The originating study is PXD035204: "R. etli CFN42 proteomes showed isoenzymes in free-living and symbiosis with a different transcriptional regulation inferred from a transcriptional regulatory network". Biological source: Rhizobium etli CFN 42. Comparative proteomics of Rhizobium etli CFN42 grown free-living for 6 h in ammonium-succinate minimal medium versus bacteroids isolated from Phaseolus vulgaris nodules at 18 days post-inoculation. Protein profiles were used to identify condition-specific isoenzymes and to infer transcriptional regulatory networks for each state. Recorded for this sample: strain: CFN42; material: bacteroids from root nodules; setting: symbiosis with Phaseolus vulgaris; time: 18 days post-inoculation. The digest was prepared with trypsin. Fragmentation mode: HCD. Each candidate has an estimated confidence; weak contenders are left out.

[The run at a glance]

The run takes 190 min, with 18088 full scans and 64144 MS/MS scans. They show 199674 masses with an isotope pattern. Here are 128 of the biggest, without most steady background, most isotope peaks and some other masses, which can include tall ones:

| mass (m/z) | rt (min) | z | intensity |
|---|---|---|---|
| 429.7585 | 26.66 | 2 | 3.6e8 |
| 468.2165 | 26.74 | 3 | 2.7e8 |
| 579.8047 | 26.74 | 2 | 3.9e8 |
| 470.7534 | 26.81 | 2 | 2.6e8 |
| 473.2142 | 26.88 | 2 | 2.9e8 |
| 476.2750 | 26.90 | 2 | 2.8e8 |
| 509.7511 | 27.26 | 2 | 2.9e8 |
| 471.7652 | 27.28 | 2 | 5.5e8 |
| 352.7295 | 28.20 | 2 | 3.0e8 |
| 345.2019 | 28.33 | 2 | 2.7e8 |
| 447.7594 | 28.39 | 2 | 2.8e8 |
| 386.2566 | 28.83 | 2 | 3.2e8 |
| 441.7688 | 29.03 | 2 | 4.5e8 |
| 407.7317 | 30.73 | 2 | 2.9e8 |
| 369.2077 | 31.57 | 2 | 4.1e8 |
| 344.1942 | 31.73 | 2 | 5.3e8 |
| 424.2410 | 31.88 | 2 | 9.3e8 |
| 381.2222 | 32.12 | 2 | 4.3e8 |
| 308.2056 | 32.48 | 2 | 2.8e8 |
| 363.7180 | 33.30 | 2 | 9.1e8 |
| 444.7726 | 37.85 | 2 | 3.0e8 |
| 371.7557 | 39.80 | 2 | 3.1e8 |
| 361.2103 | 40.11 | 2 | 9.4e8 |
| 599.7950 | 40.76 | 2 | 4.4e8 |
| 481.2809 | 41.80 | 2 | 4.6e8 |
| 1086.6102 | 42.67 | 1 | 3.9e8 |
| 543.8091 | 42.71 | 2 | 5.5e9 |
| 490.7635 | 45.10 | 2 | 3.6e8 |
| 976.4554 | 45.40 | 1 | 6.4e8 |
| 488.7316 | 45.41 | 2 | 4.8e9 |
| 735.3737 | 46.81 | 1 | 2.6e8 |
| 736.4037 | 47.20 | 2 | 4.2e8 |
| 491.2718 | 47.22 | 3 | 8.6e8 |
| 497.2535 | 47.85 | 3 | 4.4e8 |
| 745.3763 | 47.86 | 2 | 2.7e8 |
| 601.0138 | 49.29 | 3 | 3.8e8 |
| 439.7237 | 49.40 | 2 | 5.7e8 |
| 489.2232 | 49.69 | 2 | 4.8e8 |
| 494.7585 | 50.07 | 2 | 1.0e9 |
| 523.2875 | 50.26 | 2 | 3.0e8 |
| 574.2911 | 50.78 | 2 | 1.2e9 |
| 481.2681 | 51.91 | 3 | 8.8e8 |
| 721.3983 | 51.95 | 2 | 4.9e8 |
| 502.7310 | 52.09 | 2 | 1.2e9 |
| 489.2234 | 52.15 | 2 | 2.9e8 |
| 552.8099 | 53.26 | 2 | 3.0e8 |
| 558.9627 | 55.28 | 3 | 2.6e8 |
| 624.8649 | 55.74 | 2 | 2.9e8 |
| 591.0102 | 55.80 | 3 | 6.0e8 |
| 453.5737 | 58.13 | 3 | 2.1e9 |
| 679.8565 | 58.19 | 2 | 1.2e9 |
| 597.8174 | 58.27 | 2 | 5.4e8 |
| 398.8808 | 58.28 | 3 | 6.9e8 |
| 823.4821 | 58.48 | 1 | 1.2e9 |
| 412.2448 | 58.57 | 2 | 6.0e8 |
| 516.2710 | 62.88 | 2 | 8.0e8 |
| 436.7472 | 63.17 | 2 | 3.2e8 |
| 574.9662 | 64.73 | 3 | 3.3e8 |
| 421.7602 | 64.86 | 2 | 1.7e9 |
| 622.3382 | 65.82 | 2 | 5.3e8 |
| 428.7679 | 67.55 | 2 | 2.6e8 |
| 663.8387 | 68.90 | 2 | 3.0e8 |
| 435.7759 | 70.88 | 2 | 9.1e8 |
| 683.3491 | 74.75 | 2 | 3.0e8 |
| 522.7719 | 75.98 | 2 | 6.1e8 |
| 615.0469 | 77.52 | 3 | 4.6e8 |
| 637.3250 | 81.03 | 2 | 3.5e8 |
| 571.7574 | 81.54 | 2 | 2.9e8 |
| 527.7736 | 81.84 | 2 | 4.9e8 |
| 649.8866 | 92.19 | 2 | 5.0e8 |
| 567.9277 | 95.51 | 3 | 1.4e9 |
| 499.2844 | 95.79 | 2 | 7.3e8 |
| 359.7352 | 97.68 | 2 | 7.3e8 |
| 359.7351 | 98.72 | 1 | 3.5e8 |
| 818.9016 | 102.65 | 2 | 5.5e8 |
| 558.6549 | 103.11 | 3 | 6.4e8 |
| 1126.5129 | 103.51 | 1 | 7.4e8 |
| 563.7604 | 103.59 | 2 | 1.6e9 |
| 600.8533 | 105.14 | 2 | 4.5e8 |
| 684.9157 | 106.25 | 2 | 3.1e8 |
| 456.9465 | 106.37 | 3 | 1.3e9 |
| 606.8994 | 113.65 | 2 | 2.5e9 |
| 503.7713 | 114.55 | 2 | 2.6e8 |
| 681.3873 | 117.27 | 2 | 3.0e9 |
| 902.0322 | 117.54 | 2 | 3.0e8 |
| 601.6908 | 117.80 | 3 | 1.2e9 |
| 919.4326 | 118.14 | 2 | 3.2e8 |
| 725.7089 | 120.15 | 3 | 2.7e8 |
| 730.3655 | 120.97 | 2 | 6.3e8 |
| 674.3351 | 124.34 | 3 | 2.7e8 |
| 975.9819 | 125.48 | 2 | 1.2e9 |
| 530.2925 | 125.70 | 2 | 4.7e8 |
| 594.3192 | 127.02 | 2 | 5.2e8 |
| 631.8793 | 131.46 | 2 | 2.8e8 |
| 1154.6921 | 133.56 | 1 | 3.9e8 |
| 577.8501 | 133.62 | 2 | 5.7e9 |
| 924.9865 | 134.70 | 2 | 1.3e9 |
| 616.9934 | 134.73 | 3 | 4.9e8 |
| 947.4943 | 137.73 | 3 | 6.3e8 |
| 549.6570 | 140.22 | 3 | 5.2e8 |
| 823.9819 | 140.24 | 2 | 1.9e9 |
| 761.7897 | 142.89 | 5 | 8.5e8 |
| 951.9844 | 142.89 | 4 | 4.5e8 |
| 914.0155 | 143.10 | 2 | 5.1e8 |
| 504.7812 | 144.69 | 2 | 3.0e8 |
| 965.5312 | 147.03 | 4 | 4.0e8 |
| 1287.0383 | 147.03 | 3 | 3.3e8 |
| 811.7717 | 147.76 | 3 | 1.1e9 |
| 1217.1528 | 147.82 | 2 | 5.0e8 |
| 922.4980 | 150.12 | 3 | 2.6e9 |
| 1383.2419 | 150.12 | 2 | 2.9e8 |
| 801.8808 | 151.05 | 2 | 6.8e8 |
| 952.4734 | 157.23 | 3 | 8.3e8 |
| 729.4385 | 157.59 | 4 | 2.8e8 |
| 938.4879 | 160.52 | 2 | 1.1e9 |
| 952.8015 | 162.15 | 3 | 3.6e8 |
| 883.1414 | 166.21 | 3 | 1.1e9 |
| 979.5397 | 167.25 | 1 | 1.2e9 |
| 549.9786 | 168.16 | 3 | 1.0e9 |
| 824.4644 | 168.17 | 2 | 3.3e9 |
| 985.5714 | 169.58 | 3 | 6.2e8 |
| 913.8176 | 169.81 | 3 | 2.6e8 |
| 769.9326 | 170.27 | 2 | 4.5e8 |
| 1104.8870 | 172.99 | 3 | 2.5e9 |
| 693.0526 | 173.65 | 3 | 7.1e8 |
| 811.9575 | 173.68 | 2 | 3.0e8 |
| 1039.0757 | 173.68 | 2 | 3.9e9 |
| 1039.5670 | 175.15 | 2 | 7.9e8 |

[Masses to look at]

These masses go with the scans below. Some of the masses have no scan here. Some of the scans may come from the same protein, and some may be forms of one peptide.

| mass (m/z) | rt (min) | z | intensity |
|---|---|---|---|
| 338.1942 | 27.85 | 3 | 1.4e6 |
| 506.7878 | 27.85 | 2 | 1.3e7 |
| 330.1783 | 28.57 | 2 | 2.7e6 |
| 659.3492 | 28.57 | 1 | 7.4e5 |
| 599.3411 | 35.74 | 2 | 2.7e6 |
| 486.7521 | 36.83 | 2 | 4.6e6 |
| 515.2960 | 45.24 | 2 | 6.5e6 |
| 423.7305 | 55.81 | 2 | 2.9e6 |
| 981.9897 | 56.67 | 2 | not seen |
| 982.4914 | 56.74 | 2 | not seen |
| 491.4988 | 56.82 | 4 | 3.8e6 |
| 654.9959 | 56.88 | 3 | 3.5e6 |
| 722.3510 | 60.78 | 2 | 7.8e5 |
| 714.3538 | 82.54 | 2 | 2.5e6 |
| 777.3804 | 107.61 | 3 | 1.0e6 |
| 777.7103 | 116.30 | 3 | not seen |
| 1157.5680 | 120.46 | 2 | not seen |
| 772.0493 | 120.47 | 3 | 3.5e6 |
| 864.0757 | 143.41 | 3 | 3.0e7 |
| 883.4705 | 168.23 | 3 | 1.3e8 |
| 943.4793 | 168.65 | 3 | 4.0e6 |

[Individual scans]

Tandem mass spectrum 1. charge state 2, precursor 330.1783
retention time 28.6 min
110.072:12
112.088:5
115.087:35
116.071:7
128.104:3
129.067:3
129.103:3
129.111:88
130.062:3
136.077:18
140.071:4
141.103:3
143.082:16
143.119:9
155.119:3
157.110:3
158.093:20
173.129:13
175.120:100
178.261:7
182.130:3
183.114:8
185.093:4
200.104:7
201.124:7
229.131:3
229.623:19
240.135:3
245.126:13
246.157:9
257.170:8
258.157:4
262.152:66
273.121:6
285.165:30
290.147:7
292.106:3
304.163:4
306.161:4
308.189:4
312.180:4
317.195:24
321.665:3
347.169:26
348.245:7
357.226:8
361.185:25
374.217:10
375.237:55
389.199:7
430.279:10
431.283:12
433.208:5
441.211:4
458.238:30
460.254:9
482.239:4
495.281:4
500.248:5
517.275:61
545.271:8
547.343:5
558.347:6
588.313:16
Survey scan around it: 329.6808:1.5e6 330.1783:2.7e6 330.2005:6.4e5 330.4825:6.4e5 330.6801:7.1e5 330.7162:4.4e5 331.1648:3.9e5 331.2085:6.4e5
Interpretation: AAGLGDR
Confidence: high
Not ruled out: none in contention
Assigned peaks:
* 175.120 = y1
* 517.275 = y5
* 115.087 = a2
* 347.169 = y3
* 158.093 = y1-NH3
* 588.313 = y6
* 143.082 = b2
* 460.254 = y4
* 200.104 = b3
* 290.147 = y2
* 273.121 = y2-NH3
* 112.088 = imm. R-NH3
* 500.248 = y5-NH3
* 321.665 = precursor-NH3++
* 157.110 = y1-H2O

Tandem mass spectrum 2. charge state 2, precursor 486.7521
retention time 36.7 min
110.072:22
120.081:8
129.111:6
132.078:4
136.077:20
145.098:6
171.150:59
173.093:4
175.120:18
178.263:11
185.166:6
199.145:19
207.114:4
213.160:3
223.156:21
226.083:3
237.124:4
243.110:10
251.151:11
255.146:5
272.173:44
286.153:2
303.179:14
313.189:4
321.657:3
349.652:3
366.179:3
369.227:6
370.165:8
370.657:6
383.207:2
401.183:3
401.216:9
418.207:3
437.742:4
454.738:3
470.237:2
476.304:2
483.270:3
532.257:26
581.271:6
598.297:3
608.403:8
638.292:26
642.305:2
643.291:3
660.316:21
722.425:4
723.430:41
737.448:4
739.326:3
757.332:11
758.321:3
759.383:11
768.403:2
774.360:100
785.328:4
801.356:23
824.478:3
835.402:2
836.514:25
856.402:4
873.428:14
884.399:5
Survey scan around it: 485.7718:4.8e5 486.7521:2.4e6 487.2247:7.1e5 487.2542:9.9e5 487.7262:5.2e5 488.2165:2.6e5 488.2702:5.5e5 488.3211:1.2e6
Interpretation: VVNQMEPR
Confidence: high
Not ruled out: none in contention
Assigned peaks:
* 774.360 = y6
* 171.150 = a2
* 272.173 = y2
* 532.257 = y4
* 660.316 = y5
* 199.145 = b2
* 175.120 = y1
* 873.428 = y7
* 757.332 = y6-NH3
* 243.110 = int. NQ
* 401.216 = y3
* 255.146 = y2-NH3
* 856.402 = y7-NH3
* 313.189 = b3
* 643.291 = y5-NH3
* 321.657 = y5-H2O++
* 383.207 = y3-H2O
* 642.305 = y5-H2O
Likely co-fragmented peptide: ATYGYDQR [z=2] - b2 173.093, y2 303.179, y3 418.207, y4 581.271, y5 638.292, y6 801.356

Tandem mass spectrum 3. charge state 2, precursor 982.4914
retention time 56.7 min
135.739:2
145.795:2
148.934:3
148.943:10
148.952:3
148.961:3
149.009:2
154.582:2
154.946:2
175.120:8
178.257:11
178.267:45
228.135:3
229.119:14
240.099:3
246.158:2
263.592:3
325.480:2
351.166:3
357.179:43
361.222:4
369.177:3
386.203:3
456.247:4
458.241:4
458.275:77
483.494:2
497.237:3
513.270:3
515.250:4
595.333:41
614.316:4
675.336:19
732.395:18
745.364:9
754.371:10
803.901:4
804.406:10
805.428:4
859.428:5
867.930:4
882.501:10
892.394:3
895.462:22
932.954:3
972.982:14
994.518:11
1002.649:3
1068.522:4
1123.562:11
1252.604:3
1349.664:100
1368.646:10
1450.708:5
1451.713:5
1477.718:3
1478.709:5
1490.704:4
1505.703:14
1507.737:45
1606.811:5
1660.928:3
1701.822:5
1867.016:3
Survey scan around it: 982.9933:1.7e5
Interpretation: VEQVGTPEEVYHHPVSR picked at isotope +1
Confidence: high
Not ruled out: none in contention
Assigned peaks:
* 1349.664 = y11
* 458.275 = y4
* 1507.737 = y13
* 357.179 = b3
* 595.333 = y5
* 895.462 = y7
* 675.336 = y11++
* 732.395 = y6
* 972.982 = precursor-H2O++
* 229.119 = b2
* 1505.703 = b13
* 994.518 = y8
* 1123.562 = y9
* 754.371 = y13++
* 1368.646 = b12
* 804.406 = y14++ isotope
* 745.364 = y13-H2O++
* 175.120 = y1
* 1451.713 = y12 isotope
* 859.428 = y15-NH3++
* 1478.709 = a13 isotope
* 1606.811 = y14
* 1701.822 = b15
* 1450.708 = y12
* 456.247 = b4
* 614.316 = b6
* 1068.522 = b10
* 361.222 = y3
* 1490.704 = y13-NH3
* 867.930 = y15++
* 803.901 = y14++
* 1252.604 = y10
* 386.203 = int. QVGT
* 513.270 = b5
* 1477.718 = a13
* 228.135 = int. QV

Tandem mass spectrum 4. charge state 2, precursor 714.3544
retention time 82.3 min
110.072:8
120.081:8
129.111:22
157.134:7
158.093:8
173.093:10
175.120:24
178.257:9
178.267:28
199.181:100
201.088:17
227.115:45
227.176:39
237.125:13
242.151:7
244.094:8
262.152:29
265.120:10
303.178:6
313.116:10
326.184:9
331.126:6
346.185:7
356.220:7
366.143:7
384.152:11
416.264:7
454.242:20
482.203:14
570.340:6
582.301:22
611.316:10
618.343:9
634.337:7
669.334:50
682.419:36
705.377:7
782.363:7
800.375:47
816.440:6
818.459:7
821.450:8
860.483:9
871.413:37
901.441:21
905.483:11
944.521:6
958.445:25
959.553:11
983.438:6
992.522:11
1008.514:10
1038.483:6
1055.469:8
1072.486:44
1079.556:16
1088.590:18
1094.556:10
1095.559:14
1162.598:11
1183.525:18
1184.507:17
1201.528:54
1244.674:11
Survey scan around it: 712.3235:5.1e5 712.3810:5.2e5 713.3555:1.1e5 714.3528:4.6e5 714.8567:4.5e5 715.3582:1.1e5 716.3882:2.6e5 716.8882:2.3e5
Interpretation: LIENSAMSGAGAVHA
Confidence: high
Not ruled out: none in contention
Assigned peaks:
* 199.181 = a2
* 1201.528 = y13
* 669.334 = y8
* 800.375 = y9
* 227.115 = y2
* 1072.486 = y12
* 227.176 = b2
* 871.413 = y10
* 958.445 = y11
* 582.301 = y7
* 454.242 = y5
* 1183.525 = y13-H2O
* 1184.507 = y13-NH3
* 313.116 = int. ENS-H2O
* 326.184 = y3
* 110.072 = imm. H
* 1055.469 = y12-NH3
* 244.094 = int. EN
* 356.220 = b3
* 782.363 = y9-H2O
* 331.126 = int. ENS

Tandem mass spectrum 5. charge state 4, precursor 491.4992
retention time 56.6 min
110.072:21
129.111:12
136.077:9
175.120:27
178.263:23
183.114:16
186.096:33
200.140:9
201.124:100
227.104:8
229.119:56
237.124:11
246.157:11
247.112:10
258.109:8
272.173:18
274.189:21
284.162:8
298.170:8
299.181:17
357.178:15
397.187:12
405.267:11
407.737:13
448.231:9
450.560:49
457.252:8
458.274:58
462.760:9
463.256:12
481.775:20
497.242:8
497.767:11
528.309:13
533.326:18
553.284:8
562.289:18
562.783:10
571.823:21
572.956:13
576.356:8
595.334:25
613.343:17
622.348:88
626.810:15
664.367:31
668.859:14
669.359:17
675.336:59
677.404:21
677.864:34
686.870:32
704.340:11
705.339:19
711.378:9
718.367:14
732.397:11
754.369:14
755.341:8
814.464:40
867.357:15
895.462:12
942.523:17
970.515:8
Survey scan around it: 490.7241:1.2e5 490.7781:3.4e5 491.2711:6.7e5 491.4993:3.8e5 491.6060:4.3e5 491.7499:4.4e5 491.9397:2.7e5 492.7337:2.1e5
Interpretation: VEQVGTPEEVYHHPVSR
Confidence: high
Not ruled out: none in contention
Assigned peaks:
* 201.124 = a2
* 675.336 = y11++
* 458.274 = y4
* 229.119 = b2
* 450.560 = y11+++
* 175.120 = y1
* 595.334 = y5
* 110.072 = imm. H
* 562.289 = y9++
* 626.810 = y10++
* 357.178 = b3
* 754.369 = y13++
* 895.462 = y7
* 732.397 = y6
* 497.767 = y8++
* 448.231 = y7++
* 136.077 = imm. Y
* 258.109 = int. EQ
* 755.341 = int. PEEVYH
* 227.104 = int. PE
* 284.162 = int. PVS
* 553.284 = y9-H2O++
* 298.170 = y5++

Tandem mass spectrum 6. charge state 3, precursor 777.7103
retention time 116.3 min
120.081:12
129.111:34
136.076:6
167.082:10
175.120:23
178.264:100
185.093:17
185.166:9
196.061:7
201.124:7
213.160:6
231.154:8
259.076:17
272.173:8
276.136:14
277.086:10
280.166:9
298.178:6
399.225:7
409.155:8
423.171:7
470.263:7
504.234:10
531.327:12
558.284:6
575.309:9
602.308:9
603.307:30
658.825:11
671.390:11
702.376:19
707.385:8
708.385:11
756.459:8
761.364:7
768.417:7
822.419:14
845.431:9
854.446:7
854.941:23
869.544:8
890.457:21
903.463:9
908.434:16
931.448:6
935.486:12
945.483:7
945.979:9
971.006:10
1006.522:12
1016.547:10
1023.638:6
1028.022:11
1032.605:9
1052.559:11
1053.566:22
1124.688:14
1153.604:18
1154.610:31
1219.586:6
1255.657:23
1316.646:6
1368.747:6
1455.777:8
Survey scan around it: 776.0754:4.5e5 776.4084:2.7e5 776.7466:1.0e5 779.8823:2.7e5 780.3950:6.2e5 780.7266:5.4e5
Interpretation: EM(ox)FQAGELQQHLQEN(deam)GVTVR
Confidence: medium
Not ruled out: EM(ox)FQAGELQQHLQ(deam)ENGVTVR [very low]
Assigned peaks (best match):
* 175.120 = y1
* 854.941 = y15++
* 890.457 = y16++
* 1153.604 = y10
* 259.076 = b2-H2O
* 120.081 = imm. F
* 531.327 = y5
* 1028.022 = y18++
* 1016.547 = y9
* 277.086 = b2
* 903.463 = y8
* 945.979 = y17-NH3++
* 945.483 = y17-H2O++
* 423.171 = int. M(ox)FQ

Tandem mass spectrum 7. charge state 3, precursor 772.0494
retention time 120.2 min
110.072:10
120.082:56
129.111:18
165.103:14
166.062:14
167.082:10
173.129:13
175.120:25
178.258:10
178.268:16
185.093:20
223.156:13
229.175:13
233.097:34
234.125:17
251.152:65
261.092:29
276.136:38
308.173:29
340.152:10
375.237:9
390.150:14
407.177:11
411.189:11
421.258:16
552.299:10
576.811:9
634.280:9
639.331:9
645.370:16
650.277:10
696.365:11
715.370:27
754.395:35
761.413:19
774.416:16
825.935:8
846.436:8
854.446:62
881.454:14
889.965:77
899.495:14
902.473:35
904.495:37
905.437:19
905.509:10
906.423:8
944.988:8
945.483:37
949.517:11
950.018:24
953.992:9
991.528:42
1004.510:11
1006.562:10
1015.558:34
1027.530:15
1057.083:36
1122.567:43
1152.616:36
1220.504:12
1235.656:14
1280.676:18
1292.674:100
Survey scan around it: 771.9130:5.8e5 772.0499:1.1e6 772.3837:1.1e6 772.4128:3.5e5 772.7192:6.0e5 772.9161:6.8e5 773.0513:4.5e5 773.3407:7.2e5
Interpretation: EMFQAGELQQHLQENGVTVR
Confidence: high
Not ruled out: none in contention
Assigned peaks:
* 889.965 = y16++
* 251.152 = int. HL
* 854.446 = y15++
* 120.082 = imm. F
* 276.136 = int. FQ
* 945.483 = y17-NH3++
* 1152.616 = y10
* 902.473 = y8
* 1015.558 = y9
* 233.097 = a2
* 261.092 = b2
* 175.120 = y1
* 761.413 = y13++
* 1280.676 = y11
* 774.416 = y7
* 645.370 = y6
* 1027.530 = y18++
* 390.150 = b3-H2O
* 881.454 = y16-NH3++
* 223.156 = int. HL-CO
* 407.177 = int. MFQ
* 696.365 = y12-NH3++
* 110.072 = imm. H
* 375.237 = y3
* 576.811 = y10++
* 953.992 = y17++
* 944.988 = y17-H2O++
* 825.935 = y14++

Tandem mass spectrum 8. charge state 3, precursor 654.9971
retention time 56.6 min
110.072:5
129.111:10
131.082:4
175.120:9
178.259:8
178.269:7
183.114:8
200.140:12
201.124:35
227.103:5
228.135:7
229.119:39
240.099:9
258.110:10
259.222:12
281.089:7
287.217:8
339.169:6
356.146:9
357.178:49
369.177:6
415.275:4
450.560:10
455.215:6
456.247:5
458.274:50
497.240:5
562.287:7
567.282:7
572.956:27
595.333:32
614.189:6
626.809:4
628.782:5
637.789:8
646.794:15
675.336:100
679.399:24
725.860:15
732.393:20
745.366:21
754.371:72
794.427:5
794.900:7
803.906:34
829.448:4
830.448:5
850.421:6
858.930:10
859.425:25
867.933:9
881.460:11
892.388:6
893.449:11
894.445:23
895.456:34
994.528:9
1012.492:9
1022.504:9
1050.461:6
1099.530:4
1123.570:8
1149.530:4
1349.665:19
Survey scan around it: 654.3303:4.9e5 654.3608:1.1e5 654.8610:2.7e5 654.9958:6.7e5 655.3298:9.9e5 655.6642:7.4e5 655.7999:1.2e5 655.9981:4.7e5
The same neutral mass as scan 5, in a different charge state and at about the same time. The peaks in common include that scan's y4, y5, y6, y7, y9++, y10++, y11++ and y13++.
Interpretation: VEQVGTPEEVYHHPVSR
Confidence: high
Not ruled out: none in contention
Assigned peaks:
* 675.336 = y11++
* 754.371 = y13++
* 458.274 = y4
* 357.178 = b3
* 229.119 = b2
* 201.124 = a2
* 803.906 = y14++
* 895.456 = y7
* 595.333 = y5
* 859.425 = y15-NH3++
* 745.366 = y13-H2O++
* 732.393 = y6
* 1349.665 = y11
* 725.860 = y12++
* 200.140 = int. QV-CO
* 858.930 = y15-H2O++
* 258.110 = int. EQ
* 994.528 = y8
* 867.933 = y15++
* 356.146 = int. PEE
* 175.120 = y1
* 240.099 = int. EQ-H2O
* 1123.570 = y9
* 794.900 = y14-H2O++
* 562.287 = y9++
* 228.135 = int. QV
* 455.215 = int. PEEV
* 339.169 = b3-H2O
* 456.247 = b4
* 110.072 = imm. H
* 227.103 = int. PE
* 626.809 = y10++

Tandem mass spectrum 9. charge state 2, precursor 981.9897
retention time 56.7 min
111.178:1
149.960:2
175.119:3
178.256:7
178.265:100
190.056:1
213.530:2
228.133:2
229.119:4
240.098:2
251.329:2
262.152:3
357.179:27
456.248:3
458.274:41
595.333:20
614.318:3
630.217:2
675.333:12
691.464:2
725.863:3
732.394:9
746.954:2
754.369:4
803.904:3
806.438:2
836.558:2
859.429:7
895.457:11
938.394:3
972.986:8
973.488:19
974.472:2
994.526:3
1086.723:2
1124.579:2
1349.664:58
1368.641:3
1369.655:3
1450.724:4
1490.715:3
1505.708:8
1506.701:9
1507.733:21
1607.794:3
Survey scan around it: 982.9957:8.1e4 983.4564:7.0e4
The same neutral mass as scan 5, at another charge and at about the same time. Shared peaks include that scan's b3, y1, y4, y5, y6, y7, y11++ and y13++.
Interpretation: VEQVGTPEEVYHHPVSR
Confidence: high
Not ruled out: none in contention
Assigned peaks:
* 1349.664 = y11
* 458.274 = y4
* 357.179 = b3
* 1507.733 = y13
* 595.333 = y5
* 973.488 = precursor-H2O++ isotope
* 675.333 = y11++
* 895.457 = y7
* 1506.701 = b13 isotope
* 732.394 = y6
* 972.986 = precursor-H2O++
* 1505.708 = b13
* 859.429 = y15-NH3++
* 1450.724 = y12
* 229.119 = b2
* 754.369 = y13++
* 1369.655 = b12 isotope
* 803.904 = y14++
* 456.248 = b4
* 725.863 = y12++
* 994.526 = y8
* 262.152 = y2
* 175.119 = y1
* 1368.641 = b12
* 614.318 = b6
* 1490.715 = y13-NH3
* 228.133 = int. QV

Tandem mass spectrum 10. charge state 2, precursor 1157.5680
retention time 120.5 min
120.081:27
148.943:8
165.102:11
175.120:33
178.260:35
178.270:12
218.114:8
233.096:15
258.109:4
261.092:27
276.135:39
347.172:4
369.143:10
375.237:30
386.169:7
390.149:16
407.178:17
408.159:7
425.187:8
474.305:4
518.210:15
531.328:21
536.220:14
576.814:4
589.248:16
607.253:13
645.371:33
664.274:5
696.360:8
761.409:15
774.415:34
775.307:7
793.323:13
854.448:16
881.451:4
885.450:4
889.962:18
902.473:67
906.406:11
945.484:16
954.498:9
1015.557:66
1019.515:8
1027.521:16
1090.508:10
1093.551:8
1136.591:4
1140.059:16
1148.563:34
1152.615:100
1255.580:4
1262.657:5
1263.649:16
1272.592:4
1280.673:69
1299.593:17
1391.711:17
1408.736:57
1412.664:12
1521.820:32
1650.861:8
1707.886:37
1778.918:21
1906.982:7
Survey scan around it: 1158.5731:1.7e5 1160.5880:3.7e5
Same neutral mass as scan 7, in a different charge state and at about the same time. The peaks in common include that scan's y9, y10, y10++, y11, y13++, y15++, y16++ and y18++.
Interpretation: EMFQAGELQQHLQENGVTVR
Confidence: high
Not ruled out: none in contention
Assigned peaks:
* 1152.615 = y10
* 1280.673 = y11
* 902.473 = y8
* 1015.557 = y9
* 1408.736 = y12
* 276.135 = int. FQ
* 1707.886 = y15
* 1148.563 = precursor-H2O++
* 774.415 = y7
* 645.371 = y6
* 175.120 = y1
* 1521.820 = y13
* 375.237 = y3
* 261.092 = b2
* 120.081 = imm. F
* 1778.918 = y16
* 531.328 = y5
* 889.962 = y16++
* 1391.711 = y12-NH3
* 1299.593 = b11
* 407.178 = int. MFQ
* 1027.521 = y18++
* 1263.649 = y11-NH3
* 854.448 = y15++
* 589.248 = b5-H2O
* 945.484 = y17-NH3++
* 390.149 = b3-H2O
* 233.096 = a2
* 761.409 = y13++
* 518.210 = b4-H2O
* 536.220 = b4
* 793.323 = b7
* 607.253 = b5
* 1412.664 = b12
* 906.406 = b8
* 1650.861 = y14
* 696.360 = y12-NH3++
* 408.159 = b3
* 775.307 = b7-H2O
* 386.169 = int. QAGE
* 1906.982 = y17
* 664.274 = b6
* 1262.657 = y11-H2O
* 258.109 = int. QE
* 347.172 = int. FQA
* 881.451 = y16-NH3++
* 474.305 = y4
* 576.814 = y10++
* 885.450 = y8-NH3

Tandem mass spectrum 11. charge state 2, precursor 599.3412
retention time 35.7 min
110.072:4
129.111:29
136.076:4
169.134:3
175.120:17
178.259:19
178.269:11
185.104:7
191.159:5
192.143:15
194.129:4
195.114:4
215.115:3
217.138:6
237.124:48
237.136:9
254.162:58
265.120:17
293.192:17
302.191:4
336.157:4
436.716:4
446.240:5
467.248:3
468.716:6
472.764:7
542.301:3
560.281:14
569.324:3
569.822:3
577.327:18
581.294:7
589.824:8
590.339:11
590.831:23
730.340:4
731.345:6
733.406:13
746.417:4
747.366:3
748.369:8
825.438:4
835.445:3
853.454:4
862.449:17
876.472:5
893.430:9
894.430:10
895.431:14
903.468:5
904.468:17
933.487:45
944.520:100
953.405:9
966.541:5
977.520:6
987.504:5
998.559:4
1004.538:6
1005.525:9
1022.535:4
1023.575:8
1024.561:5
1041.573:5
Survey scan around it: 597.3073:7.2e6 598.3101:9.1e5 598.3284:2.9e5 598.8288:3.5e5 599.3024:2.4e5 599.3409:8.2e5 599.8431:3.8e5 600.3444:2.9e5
Interpretation: PRPTGATATLGR
Confidence: medium
Not ruled out: none in contention
Assigned peaks:
* 944.520 = y10
* 254.162 = b2
* 590.831 = precursor-NH3++
* 175.120 = y1
* 590.339 = precursor-H2O++
* 237.136 = b2-NH3
* 472.764 = y10++
* 966.541 = b10
* 746.417 = y8
* 853.454 = b9
* 835.445 = b9-H2O
* 215.115 = y2-NH3
* 542.301 = y11-NH3++

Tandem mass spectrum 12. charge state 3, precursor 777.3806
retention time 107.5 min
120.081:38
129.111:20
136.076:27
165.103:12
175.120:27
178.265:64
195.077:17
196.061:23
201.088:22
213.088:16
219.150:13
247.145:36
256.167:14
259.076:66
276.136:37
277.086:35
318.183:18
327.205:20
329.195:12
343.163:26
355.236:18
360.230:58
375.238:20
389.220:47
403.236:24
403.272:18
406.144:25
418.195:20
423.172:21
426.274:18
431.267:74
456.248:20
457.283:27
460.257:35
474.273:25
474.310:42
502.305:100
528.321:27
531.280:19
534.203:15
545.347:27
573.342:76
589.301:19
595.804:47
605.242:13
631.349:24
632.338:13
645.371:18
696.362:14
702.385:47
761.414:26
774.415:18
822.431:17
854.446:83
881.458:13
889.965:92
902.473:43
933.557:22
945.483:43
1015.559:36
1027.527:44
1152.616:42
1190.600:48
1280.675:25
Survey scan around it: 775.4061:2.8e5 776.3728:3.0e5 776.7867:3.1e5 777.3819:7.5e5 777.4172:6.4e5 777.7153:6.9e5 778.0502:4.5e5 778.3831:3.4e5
Compared with scan 7, this peptide measures about 15.99 Da heavier. Shared peaks include that scan's y8, y9, y10, y11, y13++, y15++, y16++ and y18++. Moved by the same mass: that scan's b2 to 277.086.
Interpretation: EM(ox)FQAGELQQHLQENGVTVR
Confidence: high
Not ruled out: none in contention
Assigned peaks:
* 889.965 = y16++
* 854.446 = y15++
* 259.076 = b2-H2O
* 1027.527 = y18++
* 945.483 = y17-NH3++
* 902.473 = y8
* 1152.616 = y10
* 474.310 = y4
* 120.081 = imm. F
* 1015.559 = y9
* 277.086 = b2
* 457.283 = y4-NH3
* 175.120 = y1
* 761.414 = y13++
* 406.144 = b3-H2O
* 1280.675 = y11
* 423.172 = int. M(ox)FQ
* 375.238 = y3
* 774.415 = y7
* 645.371 = y6
* 213.088 = b2-CH4SO
* 534.203 = b4-H2O
* 696.362 = y12-NH3++
* 881.458 = y16-NH3++
* 605.242 = b5-H2O

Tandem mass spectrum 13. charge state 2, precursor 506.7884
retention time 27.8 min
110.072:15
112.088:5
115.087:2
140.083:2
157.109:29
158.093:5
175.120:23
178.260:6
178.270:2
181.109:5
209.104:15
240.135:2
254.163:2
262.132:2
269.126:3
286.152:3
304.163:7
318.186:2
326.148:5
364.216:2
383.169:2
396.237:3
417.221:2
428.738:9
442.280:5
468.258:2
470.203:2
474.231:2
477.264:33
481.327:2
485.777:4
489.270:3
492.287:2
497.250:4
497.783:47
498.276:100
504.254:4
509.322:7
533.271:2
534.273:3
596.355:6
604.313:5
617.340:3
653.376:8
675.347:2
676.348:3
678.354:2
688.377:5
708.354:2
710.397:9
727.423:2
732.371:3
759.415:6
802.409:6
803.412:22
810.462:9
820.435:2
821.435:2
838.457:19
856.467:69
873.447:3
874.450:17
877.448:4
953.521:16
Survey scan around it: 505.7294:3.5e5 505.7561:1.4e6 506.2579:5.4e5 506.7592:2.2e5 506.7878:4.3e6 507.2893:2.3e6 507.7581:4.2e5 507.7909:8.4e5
Interpretation: RPAALSGGQR
Confidence: high
Not ruled out: none in contention
Assigned peaks:
* 498.276 = precursor-NH3++
* 856.467 = y9
* 497.783 = precursor-H2O++
* 157.109 = y1-H2O
* 175.120 = y1
* 838.457 = b9
* 710.397 = b8
* 428.738 = y9++
* 810.462 = a9
* 653.376 = b7
* 509.322 = b5
* 596.355 = b6
* 759.415 = y8
* 688.377 = y7
* 112.088 = imm. R-NH3
* 158.093 = y1-NH3
* 504.254 = y5
* 617.340 = y6
* 286.152 = y2-NH3
* 396.237 = b4
* 821.435 = b9-NH3
* 417.221 = y4
* 254.163 = b2
* 240.135 = int. PAA
* 481.327 = a5
* 318.186 = b7-H2O++

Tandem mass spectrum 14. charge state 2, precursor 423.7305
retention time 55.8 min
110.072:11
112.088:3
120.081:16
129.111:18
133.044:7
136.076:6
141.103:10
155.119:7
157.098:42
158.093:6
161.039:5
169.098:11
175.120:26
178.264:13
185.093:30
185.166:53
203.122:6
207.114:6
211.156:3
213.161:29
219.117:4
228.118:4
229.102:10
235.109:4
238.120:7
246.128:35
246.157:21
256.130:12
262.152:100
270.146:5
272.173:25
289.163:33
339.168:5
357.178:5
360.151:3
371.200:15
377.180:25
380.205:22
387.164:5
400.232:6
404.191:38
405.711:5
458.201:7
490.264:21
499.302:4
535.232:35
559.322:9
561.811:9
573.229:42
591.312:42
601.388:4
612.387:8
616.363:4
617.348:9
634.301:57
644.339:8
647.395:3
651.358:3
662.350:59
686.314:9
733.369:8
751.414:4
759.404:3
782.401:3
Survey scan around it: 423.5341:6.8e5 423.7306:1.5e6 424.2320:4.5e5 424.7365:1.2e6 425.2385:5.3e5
Interpretation: LVVMN(deam)GGR
Confidence: high
Not ruled out: none in contention
Assigned peaks:
* 634.301 = y6
* 185.166 = a2
* 404.191 = y4
* 535.232 = y5
* 289.163 = y3
* 213.161 = b2
* 175.120 = y1
* 733.369 = y7
* 158.093 = y1-NH3
* 387.164 = y4-NH3
* 112.088 = imm. R-NH3

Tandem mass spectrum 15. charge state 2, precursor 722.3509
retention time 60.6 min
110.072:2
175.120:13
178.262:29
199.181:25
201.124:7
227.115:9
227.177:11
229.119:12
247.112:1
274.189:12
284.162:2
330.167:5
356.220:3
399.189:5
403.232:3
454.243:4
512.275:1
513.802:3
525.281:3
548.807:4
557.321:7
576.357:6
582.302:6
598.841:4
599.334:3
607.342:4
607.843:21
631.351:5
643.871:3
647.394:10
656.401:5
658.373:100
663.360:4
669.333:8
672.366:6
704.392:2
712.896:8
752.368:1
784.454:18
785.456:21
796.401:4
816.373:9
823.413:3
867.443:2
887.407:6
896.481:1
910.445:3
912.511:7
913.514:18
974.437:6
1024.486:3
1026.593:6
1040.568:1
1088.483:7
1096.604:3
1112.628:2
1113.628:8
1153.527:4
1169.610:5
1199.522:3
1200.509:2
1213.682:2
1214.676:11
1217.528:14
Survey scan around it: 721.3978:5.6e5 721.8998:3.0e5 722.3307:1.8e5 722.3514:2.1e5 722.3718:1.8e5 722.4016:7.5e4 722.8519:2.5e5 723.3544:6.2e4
Compared with scan 4, this peptide measures about 15.99 Da heavier. The peaks in common include that scan's b2, b3, y2, y5, y7 and y8. Moved by the same mass: that scan's y9 to 816.373, y10 to 887.407, y11 to 974.437, y12 to 1088.483, y13 to 1217.528.
Interpretation: LIENSAM(ox)SGAGAVHA
Confidence: high
Not ruled out: none in contention
Assigned peaks:
* 199.181 = a2
* 1217.528 = y13
* 227.177 = b2
* 227.115 = y2
* 816.373 = y9
* 669.333 = y8
* 1088.483 = y12
* 887.407 = y10
* 974.437 = y11
* 582.302 = y7
* 1153.527 = y13-CH4SO
* 454.243 = y5
* 1199.522 = y13-H2O
* 525.281 = y6
* 356.220 = b3
* 823.413 = y10-CH4SO
* 1024.486 = y12-CH4SO
* 910.445 = y11-CH4SO
* 110.072 = imm. H
* 1200.509 = y13-NH3
* 752.368 = y9-CH4SO

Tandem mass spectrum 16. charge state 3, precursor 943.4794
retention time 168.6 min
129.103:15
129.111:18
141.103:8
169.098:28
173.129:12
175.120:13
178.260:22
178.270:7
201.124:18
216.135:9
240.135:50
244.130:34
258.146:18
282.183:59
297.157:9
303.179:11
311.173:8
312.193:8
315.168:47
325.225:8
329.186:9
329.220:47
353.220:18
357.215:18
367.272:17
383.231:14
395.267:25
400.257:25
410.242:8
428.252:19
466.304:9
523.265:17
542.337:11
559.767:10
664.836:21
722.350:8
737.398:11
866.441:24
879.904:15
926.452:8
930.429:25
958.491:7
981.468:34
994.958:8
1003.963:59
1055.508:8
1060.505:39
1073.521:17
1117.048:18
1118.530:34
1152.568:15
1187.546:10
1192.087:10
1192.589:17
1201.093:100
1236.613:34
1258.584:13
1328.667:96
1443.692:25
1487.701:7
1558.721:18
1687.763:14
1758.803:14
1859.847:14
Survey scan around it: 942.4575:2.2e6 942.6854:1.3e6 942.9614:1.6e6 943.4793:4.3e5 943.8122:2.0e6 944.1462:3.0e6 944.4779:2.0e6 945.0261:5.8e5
Interpretation: LSGVAPALIFTAEDDPLHDETLGYGAR
Confidence: low
Not ruled out: LSGVAPALIFTAEDDPLHDETIGYGAR [low]
Assigned peaks (best match):
* 1201.093 = y22++
* 1328.667 = y12
* 1003.963 = y18++
* 282.183 = int. PAL
* 240.135 = b3-H2O
* 315.168 = int. SGVA
* 329.220 = a4
* 1060.505 = y19++
* 981.468 = y9
* 1118.530 = y10
* 244.130 = int. SGV
* 1236.613 = y23++
* 169.098 = int. AP
* 930.429 = y17++
* 1443.692 = y13
* 400.257 = a5
* 395.267 = int. PALI
* 866.441 = y8
* 664.836 = y12++
* 428.252 = b5
* 258.146 = b3
* 1117.048 = y20++
* 353.220 = int. APAL
* 201.124 = b2
* 1558.721 = y14
* 357.215 = b4
* 1192.589 = y22-NH3++
* 523.265 = y5
* 1152.568 = y21++
* 879.904 = y16++
* 1758.803 = y16
* 1687.763 = y15
* 1859.847 = y17
* 175.120 = y1
* 173.129 = a2
* 737.398 = y7
* 303.179 = y3
* 542.337 = int. PALIF
* 1192.087 = y22-H2O++
* 559.767 = y10++
* 141.103 = int. AP-CO
* 410.242 = b5-H2O
* 994.958 = y18-H2O++
* 722.350 = y13++

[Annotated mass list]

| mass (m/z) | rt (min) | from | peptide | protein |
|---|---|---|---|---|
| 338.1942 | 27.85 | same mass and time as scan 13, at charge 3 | RPAALSGGQR | ugpC2 |
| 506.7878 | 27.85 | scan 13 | RPAALSGGQR | ugpC2 |
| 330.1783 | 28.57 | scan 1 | AAGLGDR | Esterase protein (Q2K4X3) |
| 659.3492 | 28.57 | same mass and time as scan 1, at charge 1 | AAGLGDR | Esterase protein (Q2K4X3) |
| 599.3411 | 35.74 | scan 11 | PRPTGATATLGR (uncertain) | Membrane-anchored protein (Osmotically inducible protein) (Q2KCK0), if the peptide is right |
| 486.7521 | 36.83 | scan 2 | VVNQMEPR | ugpC2 |
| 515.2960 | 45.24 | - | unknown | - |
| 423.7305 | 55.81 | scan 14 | LVVMN(deam)GGR | ugpC2 (or a close relative) |
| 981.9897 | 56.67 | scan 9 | VEQVGTPEEVYHHPVSR | ugpC2 |
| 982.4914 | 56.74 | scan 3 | VEQVGTPEEVYHHPVSR picked at isotope +1 | ugpC2 |
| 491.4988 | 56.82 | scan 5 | VEQVGTPEEVYHHPVSR | ugpC2 |
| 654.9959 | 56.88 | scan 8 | VEQVGTPEEVYHHPVSR | ugpC2 |
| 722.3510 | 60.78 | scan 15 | LIENSAM(ox)SGAGAVHA | ugpC2 |
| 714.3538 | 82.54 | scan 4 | LIENSAMSGAGAVHA | ugpC2 |
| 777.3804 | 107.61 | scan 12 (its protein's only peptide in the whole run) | EM(ox)FQAGELQQHLQENGVTVR | grlA (rests on one peptide) |
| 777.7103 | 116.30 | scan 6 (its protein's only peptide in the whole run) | EM(ox)FQAGELQQHLQEN(deam)GVTVR (site uncertain) | grlA (rests on one peptide) |
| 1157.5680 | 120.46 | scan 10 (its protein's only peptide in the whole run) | EMFQAGELQQHLQENGVTVR | grlA (rests on one peptide) |
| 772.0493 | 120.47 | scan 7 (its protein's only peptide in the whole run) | EMFQAGELQQHLQENGVTVR | grlA (rests on one peptide) |
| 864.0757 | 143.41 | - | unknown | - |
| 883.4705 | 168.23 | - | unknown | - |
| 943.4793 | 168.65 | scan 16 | LSGVAPALIFTAEDDPLHDETLGYGAR (I or L uncertain) | Esterase protein (Q2K4X3) |

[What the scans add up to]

- Scans 1 and 16: 2 peptides of Esterase protein (RHE_CH03350, Q2K4X3). These scans cover residues 90-96 and 183-209 of its 264 residues.
- Scans 2, 3, 4, 5, 8, 9, 13, 14 and 15: 5 peptides of sn-glycerol-3-phosphate import ATP-binding protein UgpC 2 (ugpC2, Q2K4V4). These scans cover residues 66-73, 130-139, 204-228 and 355-369 of its 369 residues. 1 of the peptides could also come from a close relative.